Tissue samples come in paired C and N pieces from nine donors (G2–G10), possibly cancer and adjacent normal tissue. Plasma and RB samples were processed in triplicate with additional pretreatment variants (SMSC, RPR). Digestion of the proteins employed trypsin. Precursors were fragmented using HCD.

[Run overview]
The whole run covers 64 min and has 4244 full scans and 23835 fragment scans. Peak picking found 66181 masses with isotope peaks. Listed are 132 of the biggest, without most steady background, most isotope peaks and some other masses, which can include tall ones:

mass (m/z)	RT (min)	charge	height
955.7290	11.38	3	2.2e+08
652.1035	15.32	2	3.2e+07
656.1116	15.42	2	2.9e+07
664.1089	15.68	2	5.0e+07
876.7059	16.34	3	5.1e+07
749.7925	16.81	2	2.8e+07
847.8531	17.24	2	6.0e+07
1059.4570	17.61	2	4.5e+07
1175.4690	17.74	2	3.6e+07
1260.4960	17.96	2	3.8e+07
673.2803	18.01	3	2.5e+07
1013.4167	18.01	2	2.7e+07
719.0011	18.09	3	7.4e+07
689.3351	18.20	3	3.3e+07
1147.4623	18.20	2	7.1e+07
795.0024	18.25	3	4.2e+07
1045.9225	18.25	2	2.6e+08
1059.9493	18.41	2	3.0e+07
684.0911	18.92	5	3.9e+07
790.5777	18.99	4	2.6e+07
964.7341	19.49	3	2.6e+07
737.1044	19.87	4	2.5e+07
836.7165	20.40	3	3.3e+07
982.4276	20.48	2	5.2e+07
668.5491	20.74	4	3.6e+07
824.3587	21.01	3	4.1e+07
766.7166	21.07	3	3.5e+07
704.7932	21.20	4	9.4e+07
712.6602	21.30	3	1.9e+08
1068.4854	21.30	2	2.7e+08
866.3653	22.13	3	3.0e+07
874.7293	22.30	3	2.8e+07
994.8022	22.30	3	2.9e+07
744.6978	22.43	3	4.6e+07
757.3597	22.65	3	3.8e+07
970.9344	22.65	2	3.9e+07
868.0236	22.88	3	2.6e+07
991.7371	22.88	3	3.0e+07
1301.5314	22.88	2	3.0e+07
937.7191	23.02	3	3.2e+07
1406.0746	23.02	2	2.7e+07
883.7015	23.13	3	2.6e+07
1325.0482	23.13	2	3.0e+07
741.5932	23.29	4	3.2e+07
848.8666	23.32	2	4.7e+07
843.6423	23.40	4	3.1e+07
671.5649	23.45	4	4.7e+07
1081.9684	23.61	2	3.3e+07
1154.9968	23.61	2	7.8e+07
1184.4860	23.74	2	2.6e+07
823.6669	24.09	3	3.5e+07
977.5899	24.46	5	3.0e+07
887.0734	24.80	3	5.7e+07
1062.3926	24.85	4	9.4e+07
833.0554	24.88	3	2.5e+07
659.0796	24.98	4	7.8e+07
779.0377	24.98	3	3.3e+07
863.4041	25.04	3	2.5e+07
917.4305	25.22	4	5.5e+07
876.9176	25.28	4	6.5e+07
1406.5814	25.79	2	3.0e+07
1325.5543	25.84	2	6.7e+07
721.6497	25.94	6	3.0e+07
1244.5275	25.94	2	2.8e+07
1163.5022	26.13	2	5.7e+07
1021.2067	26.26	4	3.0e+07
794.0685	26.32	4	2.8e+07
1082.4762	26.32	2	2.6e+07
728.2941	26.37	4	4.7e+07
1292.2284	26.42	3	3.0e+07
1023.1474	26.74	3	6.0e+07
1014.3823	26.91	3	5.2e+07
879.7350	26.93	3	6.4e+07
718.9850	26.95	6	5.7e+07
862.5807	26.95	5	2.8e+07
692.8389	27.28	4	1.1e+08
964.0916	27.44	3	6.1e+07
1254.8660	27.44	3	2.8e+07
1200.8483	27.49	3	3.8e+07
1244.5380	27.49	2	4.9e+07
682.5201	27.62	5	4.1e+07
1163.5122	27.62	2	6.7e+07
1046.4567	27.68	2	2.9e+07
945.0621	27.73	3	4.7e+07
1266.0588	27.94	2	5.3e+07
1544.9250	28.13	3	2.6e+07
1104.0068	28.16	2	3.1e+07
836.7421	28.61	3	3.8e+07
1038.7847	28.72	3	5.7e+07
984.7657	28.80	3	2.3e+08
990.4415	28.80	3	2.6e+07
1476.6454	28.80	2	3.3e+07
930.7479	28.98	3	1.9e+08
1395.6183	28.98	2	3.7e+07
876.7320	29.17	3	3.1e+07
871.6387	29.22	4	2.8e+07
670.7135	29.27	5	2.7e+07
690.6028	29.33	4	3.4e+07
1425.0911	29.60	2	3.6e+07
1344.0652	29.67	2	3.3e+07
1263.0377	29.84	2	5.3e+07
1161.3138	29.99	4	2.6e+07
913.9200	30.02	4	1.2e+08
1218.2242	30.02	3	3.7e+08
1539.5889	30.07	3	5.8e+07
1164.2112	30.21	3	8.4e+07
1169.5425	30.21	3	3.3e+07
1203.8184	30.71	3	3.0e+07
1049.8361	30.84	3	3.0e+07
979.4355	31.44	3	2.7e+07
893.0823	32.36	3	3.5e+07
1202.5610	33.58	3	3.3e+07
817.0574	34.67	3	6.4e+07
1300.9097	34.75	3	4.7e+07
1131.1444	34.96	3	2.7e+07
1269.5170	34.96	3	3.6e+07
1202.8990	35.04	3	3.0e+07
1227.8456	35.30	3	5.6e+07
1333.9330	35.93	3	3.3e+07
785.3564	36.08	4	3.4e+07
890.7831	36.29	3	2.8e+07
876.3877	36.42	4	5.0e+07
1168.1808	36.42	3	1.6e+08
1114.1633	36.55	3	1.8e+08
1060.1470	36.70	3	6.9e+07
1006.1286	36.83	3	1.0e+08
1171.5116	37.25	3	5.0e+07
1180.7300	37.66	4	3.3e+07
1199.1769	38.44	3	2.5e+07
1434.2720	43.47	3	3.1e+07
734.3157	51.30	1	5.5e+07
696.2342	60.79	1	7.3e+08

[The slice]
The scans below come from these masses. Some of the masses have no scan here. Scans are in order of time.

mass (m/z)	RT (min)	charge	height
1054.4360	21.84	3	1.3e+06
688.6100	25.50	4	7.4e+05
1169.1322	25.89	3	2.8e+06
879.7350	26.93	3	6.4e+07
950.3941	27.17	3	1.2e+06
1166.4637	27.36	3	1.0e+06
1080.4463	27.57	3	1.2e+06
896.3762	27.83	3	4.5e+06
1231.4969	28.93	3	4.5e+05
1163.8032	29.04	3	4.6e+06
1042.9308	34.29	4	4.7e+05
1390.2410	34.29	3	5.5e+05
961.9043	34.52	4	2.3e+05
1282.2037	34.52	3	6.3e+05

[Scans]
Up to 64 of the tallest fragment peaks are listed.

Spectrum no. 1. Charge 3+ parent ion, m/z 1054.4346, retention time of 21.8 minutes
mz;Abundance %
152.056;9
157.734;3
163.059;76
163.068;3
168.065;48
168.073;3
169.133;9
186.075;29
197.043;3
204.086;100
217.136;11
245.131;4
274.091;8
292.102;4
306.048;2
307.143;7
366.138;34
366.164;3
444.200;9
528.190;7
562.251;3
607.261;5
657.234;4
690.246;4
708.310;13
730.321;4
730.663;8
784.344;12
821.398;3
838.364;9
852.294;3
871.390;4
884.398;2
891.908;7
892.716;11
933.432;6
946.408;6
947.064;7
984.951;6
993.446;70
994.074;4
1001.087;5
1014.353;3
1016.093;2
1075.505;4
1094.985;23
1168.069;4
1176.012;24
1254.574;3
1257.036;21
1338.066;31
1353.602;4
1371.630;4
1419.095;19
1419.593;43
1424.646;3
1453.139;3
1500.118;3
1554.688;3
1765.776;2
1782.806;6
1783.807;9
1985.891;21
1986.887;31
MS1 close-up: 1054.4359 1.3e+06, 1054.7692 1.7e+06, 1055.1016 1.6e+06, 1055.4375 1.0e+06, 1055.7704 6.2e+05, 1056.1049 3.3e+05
Best hit: LMSTEASQNITYHC[Carbamidomethyl]K, glycosylated (about 1378 Da of glycan, composition uncertain)
ID confidence: fairly confident, 90%
Next best: nothing close
Peak identities: 307.143 = y2, 444.200 = y3, 607.261 = y4, 708.310 = y5, 821.398 = y6, 245.131 = b2, 562.251 = b5, 1075.505 = b10, 730.321 = b13-NH3 2+, 217.136 = a2, 168.065 = ox HexNAc-2H2O, 186.075 = ox HexNAc-H2O, 204.086 = ox HexNAc, 366.138 = ox HexHexNAc, 528.190 = ox Hex2HexNAc, 784.344 = Y3 3+, 838.364 = Y4 3+, 891.908 = Y0 2+, 993.446 = Y1 2+, 1094.985 = Y2 2+, 1176.012 = Y3 2+, 1257.036 = Y4 2+, 1338.066 = Y5 2+, 1782.806 = Y0, 1985.891 = Y1, 1783.807 = Y0 13C, 1986.887 = Y1 13C

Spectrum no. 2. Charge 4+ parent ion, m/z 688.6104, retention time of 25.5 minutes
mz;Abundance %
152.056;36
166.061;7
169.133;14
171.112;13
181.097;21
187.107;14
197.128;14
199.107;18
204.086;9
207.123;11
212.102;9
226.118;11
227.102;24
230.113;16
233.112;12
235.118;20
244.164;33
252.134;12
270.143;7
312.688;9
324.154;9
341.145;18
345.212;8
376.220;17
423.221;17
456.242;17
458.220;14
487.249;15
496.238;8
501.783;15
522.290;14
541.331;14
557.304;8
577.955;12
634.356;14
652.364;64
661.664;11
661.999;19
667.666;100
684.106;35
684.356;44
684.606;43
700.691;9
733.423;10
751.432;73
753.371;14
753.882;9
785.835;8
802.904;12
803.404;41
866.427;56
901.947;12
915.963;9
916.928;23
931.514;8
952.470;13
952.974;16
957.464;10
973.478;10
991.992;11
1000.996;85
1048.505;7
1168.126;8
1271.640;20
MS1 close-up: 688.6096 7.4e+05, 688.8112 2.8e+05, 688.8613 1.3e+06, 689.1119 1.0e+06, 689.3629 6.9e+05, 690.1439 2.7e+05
Best hit: KTPEPVVPTAPEPHPTTSTDQPVTPK
ID confidence: fairly confident, 90%
Next best: nothing close
Peak identities: 244.164 = y2, 345.212 = y3, 541.331 = y5, 1271.640 = y12, 866.427 = y16 2+, 577.955 = y16 3+, 901.947 = y17 2+, 952.470 = y18 2+, 1000.996 = y19 2+, 667.666 = y19 3+, 700.691 = y20 3+, 456.242 = b4, 652.364 = b6, 751.432 = b7, 376.220 = b7 2+, 991.992 = y19-H2O 2+, 634.356 = b6-H2O, 733.423 = b7-H2O, 931.514 = b9-H2O, 501.783 = b10-H2O 2+, 684.106 = prec-H2O 4+, 684.356 = prec-NH3 4+, 169.133 = int. PV-CO, 171.112 = int. TP-CO, 181.097 = int. TP-H2O, 197.128 = int. PV, 199.107 = int. TP, 207.123 = int. PH-CO, 226.118 = int. QP, 227.102 = int. PE, 235.118 = int. PH, 252.134 = int. PTA-H2O, 270.143 = int. PTA, 324.154 = int. PEP, 341.145 = int. DQP, 423.221 = int. PEPV, 496.238 = int. PTAPE, 522.290 = int. PEPVV, 684.606 = prec-NH3 4+ 13C, 952.974 = y18 2+ 13C

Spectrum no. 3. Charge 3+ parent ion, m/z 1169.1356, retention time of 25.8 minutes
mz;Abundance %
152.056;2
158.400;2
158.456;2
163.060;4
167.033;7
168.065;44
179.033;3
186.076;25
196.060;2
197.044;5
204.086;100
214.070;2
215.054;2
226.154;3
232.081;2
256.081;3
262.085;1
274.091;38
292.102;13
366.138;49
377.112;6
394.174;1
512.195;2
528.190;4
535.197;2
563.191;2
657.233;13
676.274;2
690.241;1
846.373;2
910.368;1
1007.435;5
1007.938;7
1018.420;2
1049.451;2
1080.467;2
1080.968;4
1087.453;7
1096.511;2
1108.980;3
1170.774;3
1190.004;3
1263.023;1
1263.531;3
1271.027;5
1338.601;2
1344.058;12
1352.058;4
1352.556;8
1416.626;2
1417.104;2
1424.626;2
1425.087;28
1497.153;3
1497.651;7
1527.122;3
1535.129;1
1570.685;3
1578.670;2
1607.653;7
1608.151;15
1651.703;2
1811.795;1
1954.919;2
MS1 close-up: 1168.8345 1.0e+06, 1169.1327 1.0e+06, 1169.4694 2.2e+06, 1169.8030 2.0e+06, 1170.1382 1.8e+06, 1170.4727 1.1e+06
Best hit: TC[Carbamidomethyl]DWLPKPN[Glycan:HexNAc3Hex4Fuc1NeuAc1]M[Oxidation]SASC[Carbamidomethyl]K
ID confidence: fairly confident, 90%
Next best: nothing close
Peak identities: 394.174 = y3, 910.368 = y8, 262.085 = b2, 377.112 = b3, 563.191 = b4, 676.274 = b5, 846.373 = y14-H2O 2+, 535.197 = a4, 168.065 = ox HexNAc-2H2O, 186.076 = ox HexNAc-H2O, 204.086 = ox HexNAc, 274.091 = ox NeuAc-H2O, 292.102 = ox NeuAc, 366.138 = ox HexHexNAc, 512.195 = ox HexHexNAcFuc, 528.190 = ox Hex2HexNAc, 657.233 = ox HexHexNAcNeuAc, 1007.435 = Y1 2+, 1080.467 = Y1+Fuc 2+, 1108.980 = Y2 2+, 1190.004 = Y3 2+, 1271.027 = Y4 2+, 1352.058 = Y5 2+, 226.154 = int. PK, 1007.938 = Y1 2+ 13C, 1080.968 = Y1+Fuc 2+ 13C, 1352.556 = Y5 2+ 13C

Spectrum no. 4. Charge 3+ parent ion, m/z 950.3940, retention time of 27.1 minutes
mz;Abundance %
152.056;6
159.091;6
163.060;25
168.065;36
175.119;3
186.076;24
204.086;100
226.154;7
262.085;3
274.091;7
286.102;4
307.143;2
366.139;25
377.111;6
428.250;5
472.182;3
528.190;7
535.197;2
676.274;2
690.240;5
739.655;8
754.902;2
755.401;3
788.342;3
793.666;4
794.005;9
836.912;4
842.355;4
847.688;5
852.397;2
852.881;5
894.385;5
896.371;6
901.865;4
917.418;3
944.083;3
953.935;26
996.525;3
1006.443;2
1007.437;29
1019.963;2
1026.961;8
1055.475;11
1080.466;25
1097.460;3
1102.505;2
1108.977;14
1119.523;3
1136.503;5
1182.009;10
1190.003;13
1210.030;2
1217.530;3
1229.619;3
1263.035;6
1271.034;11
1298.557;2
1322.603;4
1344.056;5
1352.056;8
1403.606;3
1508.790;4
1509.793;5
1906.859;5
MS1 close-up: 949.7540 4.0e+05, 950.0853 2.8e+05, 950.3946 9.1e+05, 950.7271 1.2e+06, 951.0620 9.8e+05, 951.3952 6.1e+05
Best hit: TC[Carbamidomethyl]DWLPKPNMSASC[Carbamidomethyl]K plus an N-glycan near 1054 Da; its composition is open
ID confidence: fairly confident, 90%
Next best: nothing close
Peak identities: 307.143 = y2, 894.385 = y8, 1119.523 = y10, 262.085 = b2, 377.111 = b3, 676.274 = b5, 1102.505 = y10-NH3, 168.065 = ox HexNAc-2H2O, 186.076 = ox HexNAc-H2O, 204.086 = ox HexNAc, 366.139 = ox HexHexNAc, 528.190 = ox Hex2HexNAc, 788.342 = Y3 3+, 842.355 = Y4 3+, 896.371 = Y5 3+, 1182.009 = Y3 2+, 1263.035 = Y4 2+, 1344.056 = Y5 2+, 226.154 = int. PK, 159.091 = W immonium

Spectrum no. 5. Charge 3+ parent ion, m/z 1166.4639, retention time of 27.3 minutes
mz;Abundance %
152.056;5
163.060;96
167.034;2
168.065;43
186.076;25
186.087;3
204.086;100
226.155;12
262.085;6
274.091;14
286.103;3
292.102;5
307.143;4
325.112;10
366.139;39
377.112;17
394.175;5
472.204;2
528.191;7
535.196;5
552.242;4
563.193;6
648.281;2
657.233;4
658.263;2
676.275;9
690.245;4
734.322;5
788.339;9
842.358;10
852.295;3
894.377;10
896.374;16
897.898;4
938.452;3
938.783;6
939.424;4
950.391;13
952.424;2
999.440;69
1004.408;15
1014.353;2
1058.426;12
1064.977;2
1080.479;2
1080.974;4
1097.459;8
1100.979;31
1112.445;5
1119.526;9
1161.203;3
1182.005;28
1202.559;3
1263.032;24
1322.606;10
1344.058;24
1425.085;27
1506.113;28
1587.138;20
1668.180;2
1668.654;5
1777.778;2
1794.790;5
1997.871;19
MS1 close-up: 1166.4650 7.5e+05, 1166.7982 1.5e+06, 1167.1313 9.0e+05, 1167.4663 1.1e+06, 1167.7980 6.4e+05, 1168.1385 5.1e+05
Best hit: TC[Carbamidomethyl]DWLPKPNMSASC[Carbamidomethyl]K, glycosylated (about 1703 Da of glycan, composition uncertain)
ID confidence: fairly confident, 90%
Next best: nothing close
Peak identities: 307.143 = y2, 394.175 = y3, 552.242 = y5, 894.377 = y8, 1119.526 = y10, 262.085 = b2, 377.112 = b3, 563.193 = b4, 676.275 = b5, 658.263 = b5-H2O, 535.196 = a4, 648.281 = a5, 168.065 = ox HexNAc-2H2O, 186.076 = ox HexNAc-H2O, 204.086 = ox HexNAc, 366.139 = ox HexHexNAc, 528.191 = ox Hex2HexNAc, 734.322 = Y2 3+, 788.339 = Y3 3+, 842.358 = Y4 3+, 896.374 = Y5 3+, 897.898 = Y0 2+, 999.440 = Y1 2+, 1100.979 = Y2 2+, 1182.005 = Y3 2+, 1263.032 = Y4 2+, 1344.058 = Y5 2+, 1794.790 = Y0, 1997.871 = Y1, 226.155 = int. PK

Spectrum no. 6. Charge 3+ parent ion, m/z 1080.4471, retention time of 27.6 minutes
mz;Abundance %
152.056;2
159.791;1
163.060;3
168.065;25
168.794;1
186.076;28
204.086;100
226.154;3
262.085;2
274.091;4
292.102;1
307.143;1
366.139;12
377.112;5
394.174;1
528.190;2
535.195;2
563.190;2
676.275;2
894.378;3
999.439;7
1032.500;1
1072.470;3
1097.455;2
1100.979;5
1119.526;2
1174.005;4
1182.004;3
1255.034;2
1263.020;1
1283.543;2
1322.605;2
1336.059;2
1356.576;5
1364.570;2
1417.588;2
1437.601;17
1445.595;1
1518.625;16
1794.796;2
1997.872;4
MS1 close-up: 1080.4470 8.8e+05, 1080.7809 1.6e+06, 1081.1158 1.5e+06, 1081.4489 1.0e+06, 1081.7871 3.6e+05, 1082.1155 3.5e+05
Best hit: TC[Carbamidomethyl]DWLPKPNMSASC[Carbamidomethyl]K with an N-glycan of about 1445 Da, composition not settled
ID confidence: fairly confident, 90%
Next best: nothing close
Peak identities: 307.143 = y2, 394.174 = y3, 894.378 = y8, 1119.526 = y10, 262.085 = b2, 377.112 = b3, 563.190 = b4, 676.275 = b5, 535.195 = a4, 168.065 = ox HexNAc-2H2O, 186.076 = ox HexNAc-H2O, 204.086 = ox HexNAc, 366.139 = ox HexHexNAc, 528.190 = ox Hex2HexNAc, 999.439 = Y1 2+, 1072.470 = Y1+Fuc 2+, 1100.979 = Y2 2+, 1174.005 = Y2+Fuc 2+, 1182.004 = Y3 2+, 1794.796 = Y0, 1997.872 = Y1, 226.154 = int. PK

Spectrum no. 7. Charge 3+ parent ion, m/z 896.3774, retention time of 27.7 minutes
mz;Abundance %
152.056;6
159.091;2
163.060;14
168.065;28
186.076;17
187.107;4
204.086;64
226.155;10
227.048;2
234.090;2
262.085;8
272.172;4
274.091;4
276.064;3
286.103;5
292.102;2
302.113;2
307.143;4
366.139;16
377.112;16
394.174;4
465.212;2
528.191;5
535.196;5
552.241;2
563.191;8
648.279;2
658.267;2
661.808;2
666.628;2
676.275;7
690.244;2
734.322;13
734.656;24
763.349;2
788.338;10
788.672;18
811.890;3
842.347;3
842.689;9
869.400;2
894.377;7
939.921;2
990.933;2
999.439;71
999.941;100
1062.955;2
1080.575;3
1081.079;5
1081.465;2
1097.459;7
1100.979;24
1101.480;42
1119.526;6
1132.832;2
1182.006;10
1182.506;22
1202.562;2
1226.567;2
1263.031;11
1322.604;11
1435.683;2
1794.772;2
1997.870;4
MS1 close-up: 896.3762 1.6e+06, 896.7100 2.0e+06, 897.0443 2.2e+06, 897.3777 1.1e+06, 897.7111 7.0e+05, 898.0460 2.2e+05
Best hit: TC[Carbamidomethyl]DWLPKPNMSASC[Carbamidomethyl]K, glycosylated (about 892 Da of glycan, composition uncertain)
ID confidence: fairly confident, 90%
Next best: nothing close
Peak identities: 307.143 = y2, 394.174 = y3, 465.212 = y4, 552.241 = y5, 894.377 = y8, 1119.526 = y10, 262.085 = b2, 377.112 = b3, 563.191 = b4, 676.275 = b5, 658.267 = b5-H2O, 234.090 = a2, 535.196 = a4, 648.279 = a5, 168.065 = ox HexNAc-2H2O, 186.076 = ox HexNAc-H2O, 204.086 = ox HexNAc, 366.139 = ox HexHexNAc, 528.191 = ox Hex2HexNAc, 666.628 = Y1 3+, 734.322 = Y2 3+, 788.338 = Y3 3+, 999.439 = Y1 2+, 1100.979 = Y2 2+, 1182.006 = Y3 2+, 1263.031 = Y4 2+, 1997.870 = Y1, 226.155 = int. PK, 276.064 = int. C[Carbamidomethyl]D, 302.113 = int. DW, 159.091 = W immonium, 734.656 = Y2 3+ 13C, 788.672 = Y3 3+ 13C, 999.941 = Y1 2+ 13C, 1101.480 = Y2 2+ 13C, 1182.506 = Y3 2+ 13C

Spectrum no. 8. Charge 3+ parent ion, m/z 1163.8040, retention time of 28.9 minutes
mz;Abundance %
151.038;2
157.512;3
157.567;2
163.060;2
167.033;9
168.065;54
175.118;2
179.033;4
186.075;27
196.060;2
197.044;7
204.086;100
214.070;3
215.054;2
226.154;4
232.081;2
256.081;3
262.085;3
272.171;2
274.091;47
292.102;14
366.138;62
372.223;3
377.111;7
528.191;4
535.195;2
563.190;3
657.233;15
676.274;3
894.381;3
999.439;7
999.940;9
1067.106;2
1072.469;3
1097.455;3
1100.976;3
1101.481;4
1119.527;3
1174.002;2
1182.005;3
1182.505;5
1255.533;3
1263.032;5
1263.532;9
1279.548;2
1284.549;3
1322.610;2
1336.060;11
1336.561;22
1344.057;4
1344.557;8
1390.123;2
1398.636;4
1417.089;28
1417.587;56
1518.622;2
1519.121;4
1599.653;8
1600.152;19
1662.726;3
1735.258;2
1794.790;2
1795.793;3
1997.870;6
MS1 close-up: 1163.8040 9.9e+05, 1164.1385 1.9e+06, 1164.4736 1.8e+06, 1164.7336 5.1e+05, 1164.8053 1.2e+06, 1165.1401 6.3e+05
Best hit: TC[Carbamidomethyl]DWLPKPN[Glycan:HexNAc3Hex4Fuc1NeuAc1]MSASC[Carbamidomethyl]K
ID confidence: fairly confident, 90%
Next best: nothing close
Peak identities: 894.381 = y8, 1119.527 = y10, 262.085 = b2, 377.111 = b3, 563.190 = b4, 676.274 = b5, 535.195 = a4, 168.065 = ox HexNAc-2H2O, 186.075 = ox HexNAc-H2O, 204.086 = ox HexNAc, 274.091 = ox NeuAc-H2O, 292.102 = ox NeuAc, 366.138 = ox HexHexNAc, 528.191 = ox Hex2HexNAc, 657.233 = ox HexHexNAcNeuAc, 999.439 = Y1 2+, 1072.469 = Y1+Fuc 2+, 1100.976 = Y2 2+, 1174.002 = Y2+Fuc 2+, 1182.005 = Y3 2+, 1263.032 = Y4 2+, 1344.057 = Y5 2+, 1794.790 = Y0, 1997.870 = Y1, 226.154 = int. PK, 999.940 = Y1 2+ 13C, 1101.481 = Y2 2+ 13C, 1182.505 = Y3 2+ 13C, 1263.532 = Y4 2+ 13C, 1344.557 = Y5 2+ 13C, 1795.793 = Y0 13C

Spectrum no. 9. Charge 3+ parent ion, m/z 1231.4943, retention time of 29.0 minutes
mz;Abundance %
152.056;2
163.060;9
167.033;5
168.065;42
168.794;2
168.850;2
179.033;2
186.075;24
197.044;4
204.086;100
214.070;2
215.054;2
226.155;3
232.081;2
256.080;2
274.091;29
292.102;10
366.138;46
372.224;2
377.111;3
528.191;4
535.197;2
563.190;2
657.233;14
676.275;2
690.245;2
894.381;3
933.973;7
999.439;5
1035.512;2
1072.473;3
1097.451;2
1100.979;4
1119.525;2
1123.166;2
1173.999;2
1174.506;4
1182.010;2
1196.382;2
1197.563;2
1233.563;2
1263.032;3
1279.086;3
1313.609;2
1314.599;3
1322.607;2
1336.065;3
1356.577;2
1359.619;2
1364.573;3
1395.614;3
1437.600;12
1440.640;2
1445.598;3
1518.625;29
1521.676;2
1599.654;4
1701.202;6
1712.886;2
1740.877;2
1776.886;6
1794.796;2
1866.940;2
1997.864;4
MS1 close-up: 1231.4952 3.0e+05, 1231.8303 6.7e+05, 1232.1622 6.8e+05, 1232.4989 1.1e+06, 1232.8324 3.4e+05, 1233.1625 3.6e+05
Best hit: TC[Carbamidomethyl]DWLPKPN[Glycan:HexNAc4Hex4Fuc1NeuAc1]MSASC[Carbamidomethyl]K
ID confidence: fairly confident, 90%
Next best: nothing close
Peak identities: 894.381 = y8, 1119.525 = y10, 377.111 = b3, 563.190 = b4, 676.275 = b5, 535.197 = a4, 168.065 = ox HexNAc-2H2O, 186.075 = ox HexNAc-H2O, 204.086 = ox HexNAc, 274.091 = ox NeuAc-H2O, 292.102 = ox NeuAc, 366.138 = ox HexHexNAc, 528.191 = ox Hex2HexNAc, 657.233 = ox HexHexNAcNeuAc, 999.439 = Y1 2+, 1072.473 = Y1+Fuc 2+, 1100.979 = Y2 2+, 1173.999 = Y2+Fuc 2+, 1182.010 = Y3 2+, 1263.032 = Y4 2+, 1794.796 = Y0, 1997.864 = Y1, 226.155 = int. PK, 1174.506 = Y2+Fuc 2+ 13C

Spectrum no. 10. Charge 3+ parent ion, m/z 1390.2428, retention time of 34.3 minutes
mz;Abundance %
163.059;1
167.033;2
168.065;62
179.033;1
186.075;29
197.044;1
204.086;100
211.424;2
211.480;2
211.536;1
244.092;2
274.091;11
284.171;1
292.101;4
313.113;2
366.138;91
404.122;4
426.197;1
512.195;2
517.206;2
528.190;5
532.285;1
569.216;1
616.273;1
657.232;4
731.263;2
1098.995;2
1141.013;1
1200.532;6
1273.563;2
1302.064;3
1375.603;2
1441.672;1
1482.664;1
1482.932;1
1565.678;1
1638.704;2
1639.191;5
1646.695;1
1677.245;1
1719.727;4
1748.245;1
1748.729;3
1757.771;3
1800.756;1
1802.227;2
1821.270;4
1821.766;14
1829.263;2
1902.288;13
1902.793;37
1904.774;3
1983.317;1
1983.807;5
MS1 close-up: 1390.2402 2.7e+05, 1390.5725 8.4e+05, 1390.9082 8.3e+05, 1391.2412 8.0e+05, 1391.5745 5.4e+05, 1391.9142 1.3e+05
Best hit: DQC[Carbamidomethyl]IVDDITYNVNDTFHK with an N-glycan of about 1972 Da, composition not settled
ID confidence: fairly confident, 90%
Next best: nothing close
Peak identities: 284.171 = y2, 532.285 = y4, 244.092 = b2, 404.122 = b3, 517.206 = b4, 616.273 = b5, 1748.729 = b15-H2O, 168.065 = ox HexNAc-2H2O, 186.075 = ox HexNAc-H2O, 204.086 = ox HexNAc, 366.138 = ox HexHexNAc, 512.195 = ox HexHexNAcFuc, 528.190 = ox Hex2HexNAc, 1098.995 = Y0 2+, 1200.532 = Y1 2+, 1273.563 = Y1+Fuc 2+, 1302.064 = Y2 2+

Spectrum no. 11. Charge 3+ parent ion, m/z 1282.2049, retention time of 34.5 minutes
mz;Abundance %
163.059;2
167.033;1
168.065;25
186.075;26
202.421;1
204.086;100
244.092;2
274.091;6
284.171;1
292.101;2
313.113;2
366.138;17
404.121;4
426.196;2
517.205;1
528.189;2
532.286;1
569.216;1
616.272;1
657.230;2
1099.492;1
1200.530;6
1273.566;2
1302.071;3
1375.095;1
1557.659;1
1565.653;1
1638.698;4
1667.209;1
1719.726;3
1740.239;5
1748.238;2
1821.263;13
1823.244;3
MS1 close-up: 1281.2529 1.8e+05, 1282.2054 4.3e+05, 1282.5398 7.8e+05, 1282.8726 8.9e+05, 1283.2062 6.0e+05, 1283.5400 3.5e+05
Best hit: DQC[Carbamidomethyl]IVDDITYNVNDTFHK with an N-glycan of about 1648 Da, composition not settled
ID confidence: fairly confident, 90%
Next best: nothing close
Peak identities: 284.171 = y2, 532.286 = y4, 244.092 = b2, 404.121 = b3, 517.205 = b4, 616.272 = b5, 168.065 = ox HexNAc-2H2O, 186.075 = ox HexNAc-H2O, 204.086 = ox HexNAc, 366.138 = ox HexHexNAc, 528.189 = ox Hex2HexNAc, 1200.530 = Y1 2+, 1273.566 = Y1+Fuc 2+, 1302.071 = Y2 2+, 1375.095 = Y2+Fuc 2+

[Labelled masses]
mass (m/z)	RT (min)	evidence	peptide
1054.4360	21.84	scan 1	LMSTEASQNITYHC[Carbamidomethyl]K with an N-glycan of about 1378 Da, composition not settled
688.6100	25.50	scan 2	KTPEPVVPTAPEPHPTTSTDQPVTPK
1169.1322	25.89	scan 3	TC[Carbamidomethyl]DWLPKPN[Glycan:HexNAc3Hex4Fuc1NeuAc1]M[Oxidation]SASC[Carbamidomethyl]K
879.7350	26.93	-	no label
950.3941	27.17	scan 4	TC[Carbamidomethyl]DWLPKPNMSASC[Carbamidomethyl]K with an N-glycan of about 1054 Da, composition not settled
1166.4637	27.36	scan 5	TC[Carbamidomethyl]DWLPKPNMSASC[Carbamidomethyl]K, glycosylated (about 1703 Da of glycan, composition uncertain)
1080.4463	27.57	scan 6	TC[Carbamidomethyl]DWLPKPNMSASC[Carbamidomethyl]K with an N-glycan of about 1445 Da, composition not settled
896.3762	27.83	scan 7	TC[Carbamidomethyl]DWLPKPNMSASC[Carbamidomethyl]K carrying about 892 Da of N-glycan of unsettled composition
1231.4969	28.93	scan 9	TC[Carbamidomethyl]DWLPKPN[Glycan:HexNAc4Hex4Fuc1NeuAc1]MSASC[Carbamidomethyl]K
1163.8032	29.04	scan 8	TC[Carbamidomethyl]DWLPKPN[Glycan:HexNAc3Hex4Fuc1NeuAc1]MSASC[Carbamidomethyl]K
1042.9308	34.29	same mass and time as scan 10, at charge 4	DQC[Carbamidomethyl]IVDDITYNVNDTFHK, glycosylated (about 1972 Da of glycan, composition uncertain)
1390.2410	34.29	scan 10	DQC[Carbamidomethyl]IVDDITYNVNDTFHK, glycosylated (about 1972 Da of glycan, composition uncertain)
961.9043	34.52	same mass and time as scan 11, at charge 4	DQC[Carbamidomethyl]IVDDITYNVNDTFHK, glycosylated (about 1648 Da of glycan, composition uncertain)
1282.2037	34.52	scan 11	DQC[Carbamidomethyl]IVDDITYNVNDTFHK carrying about 1648 Da of N-glycan of unsettled composition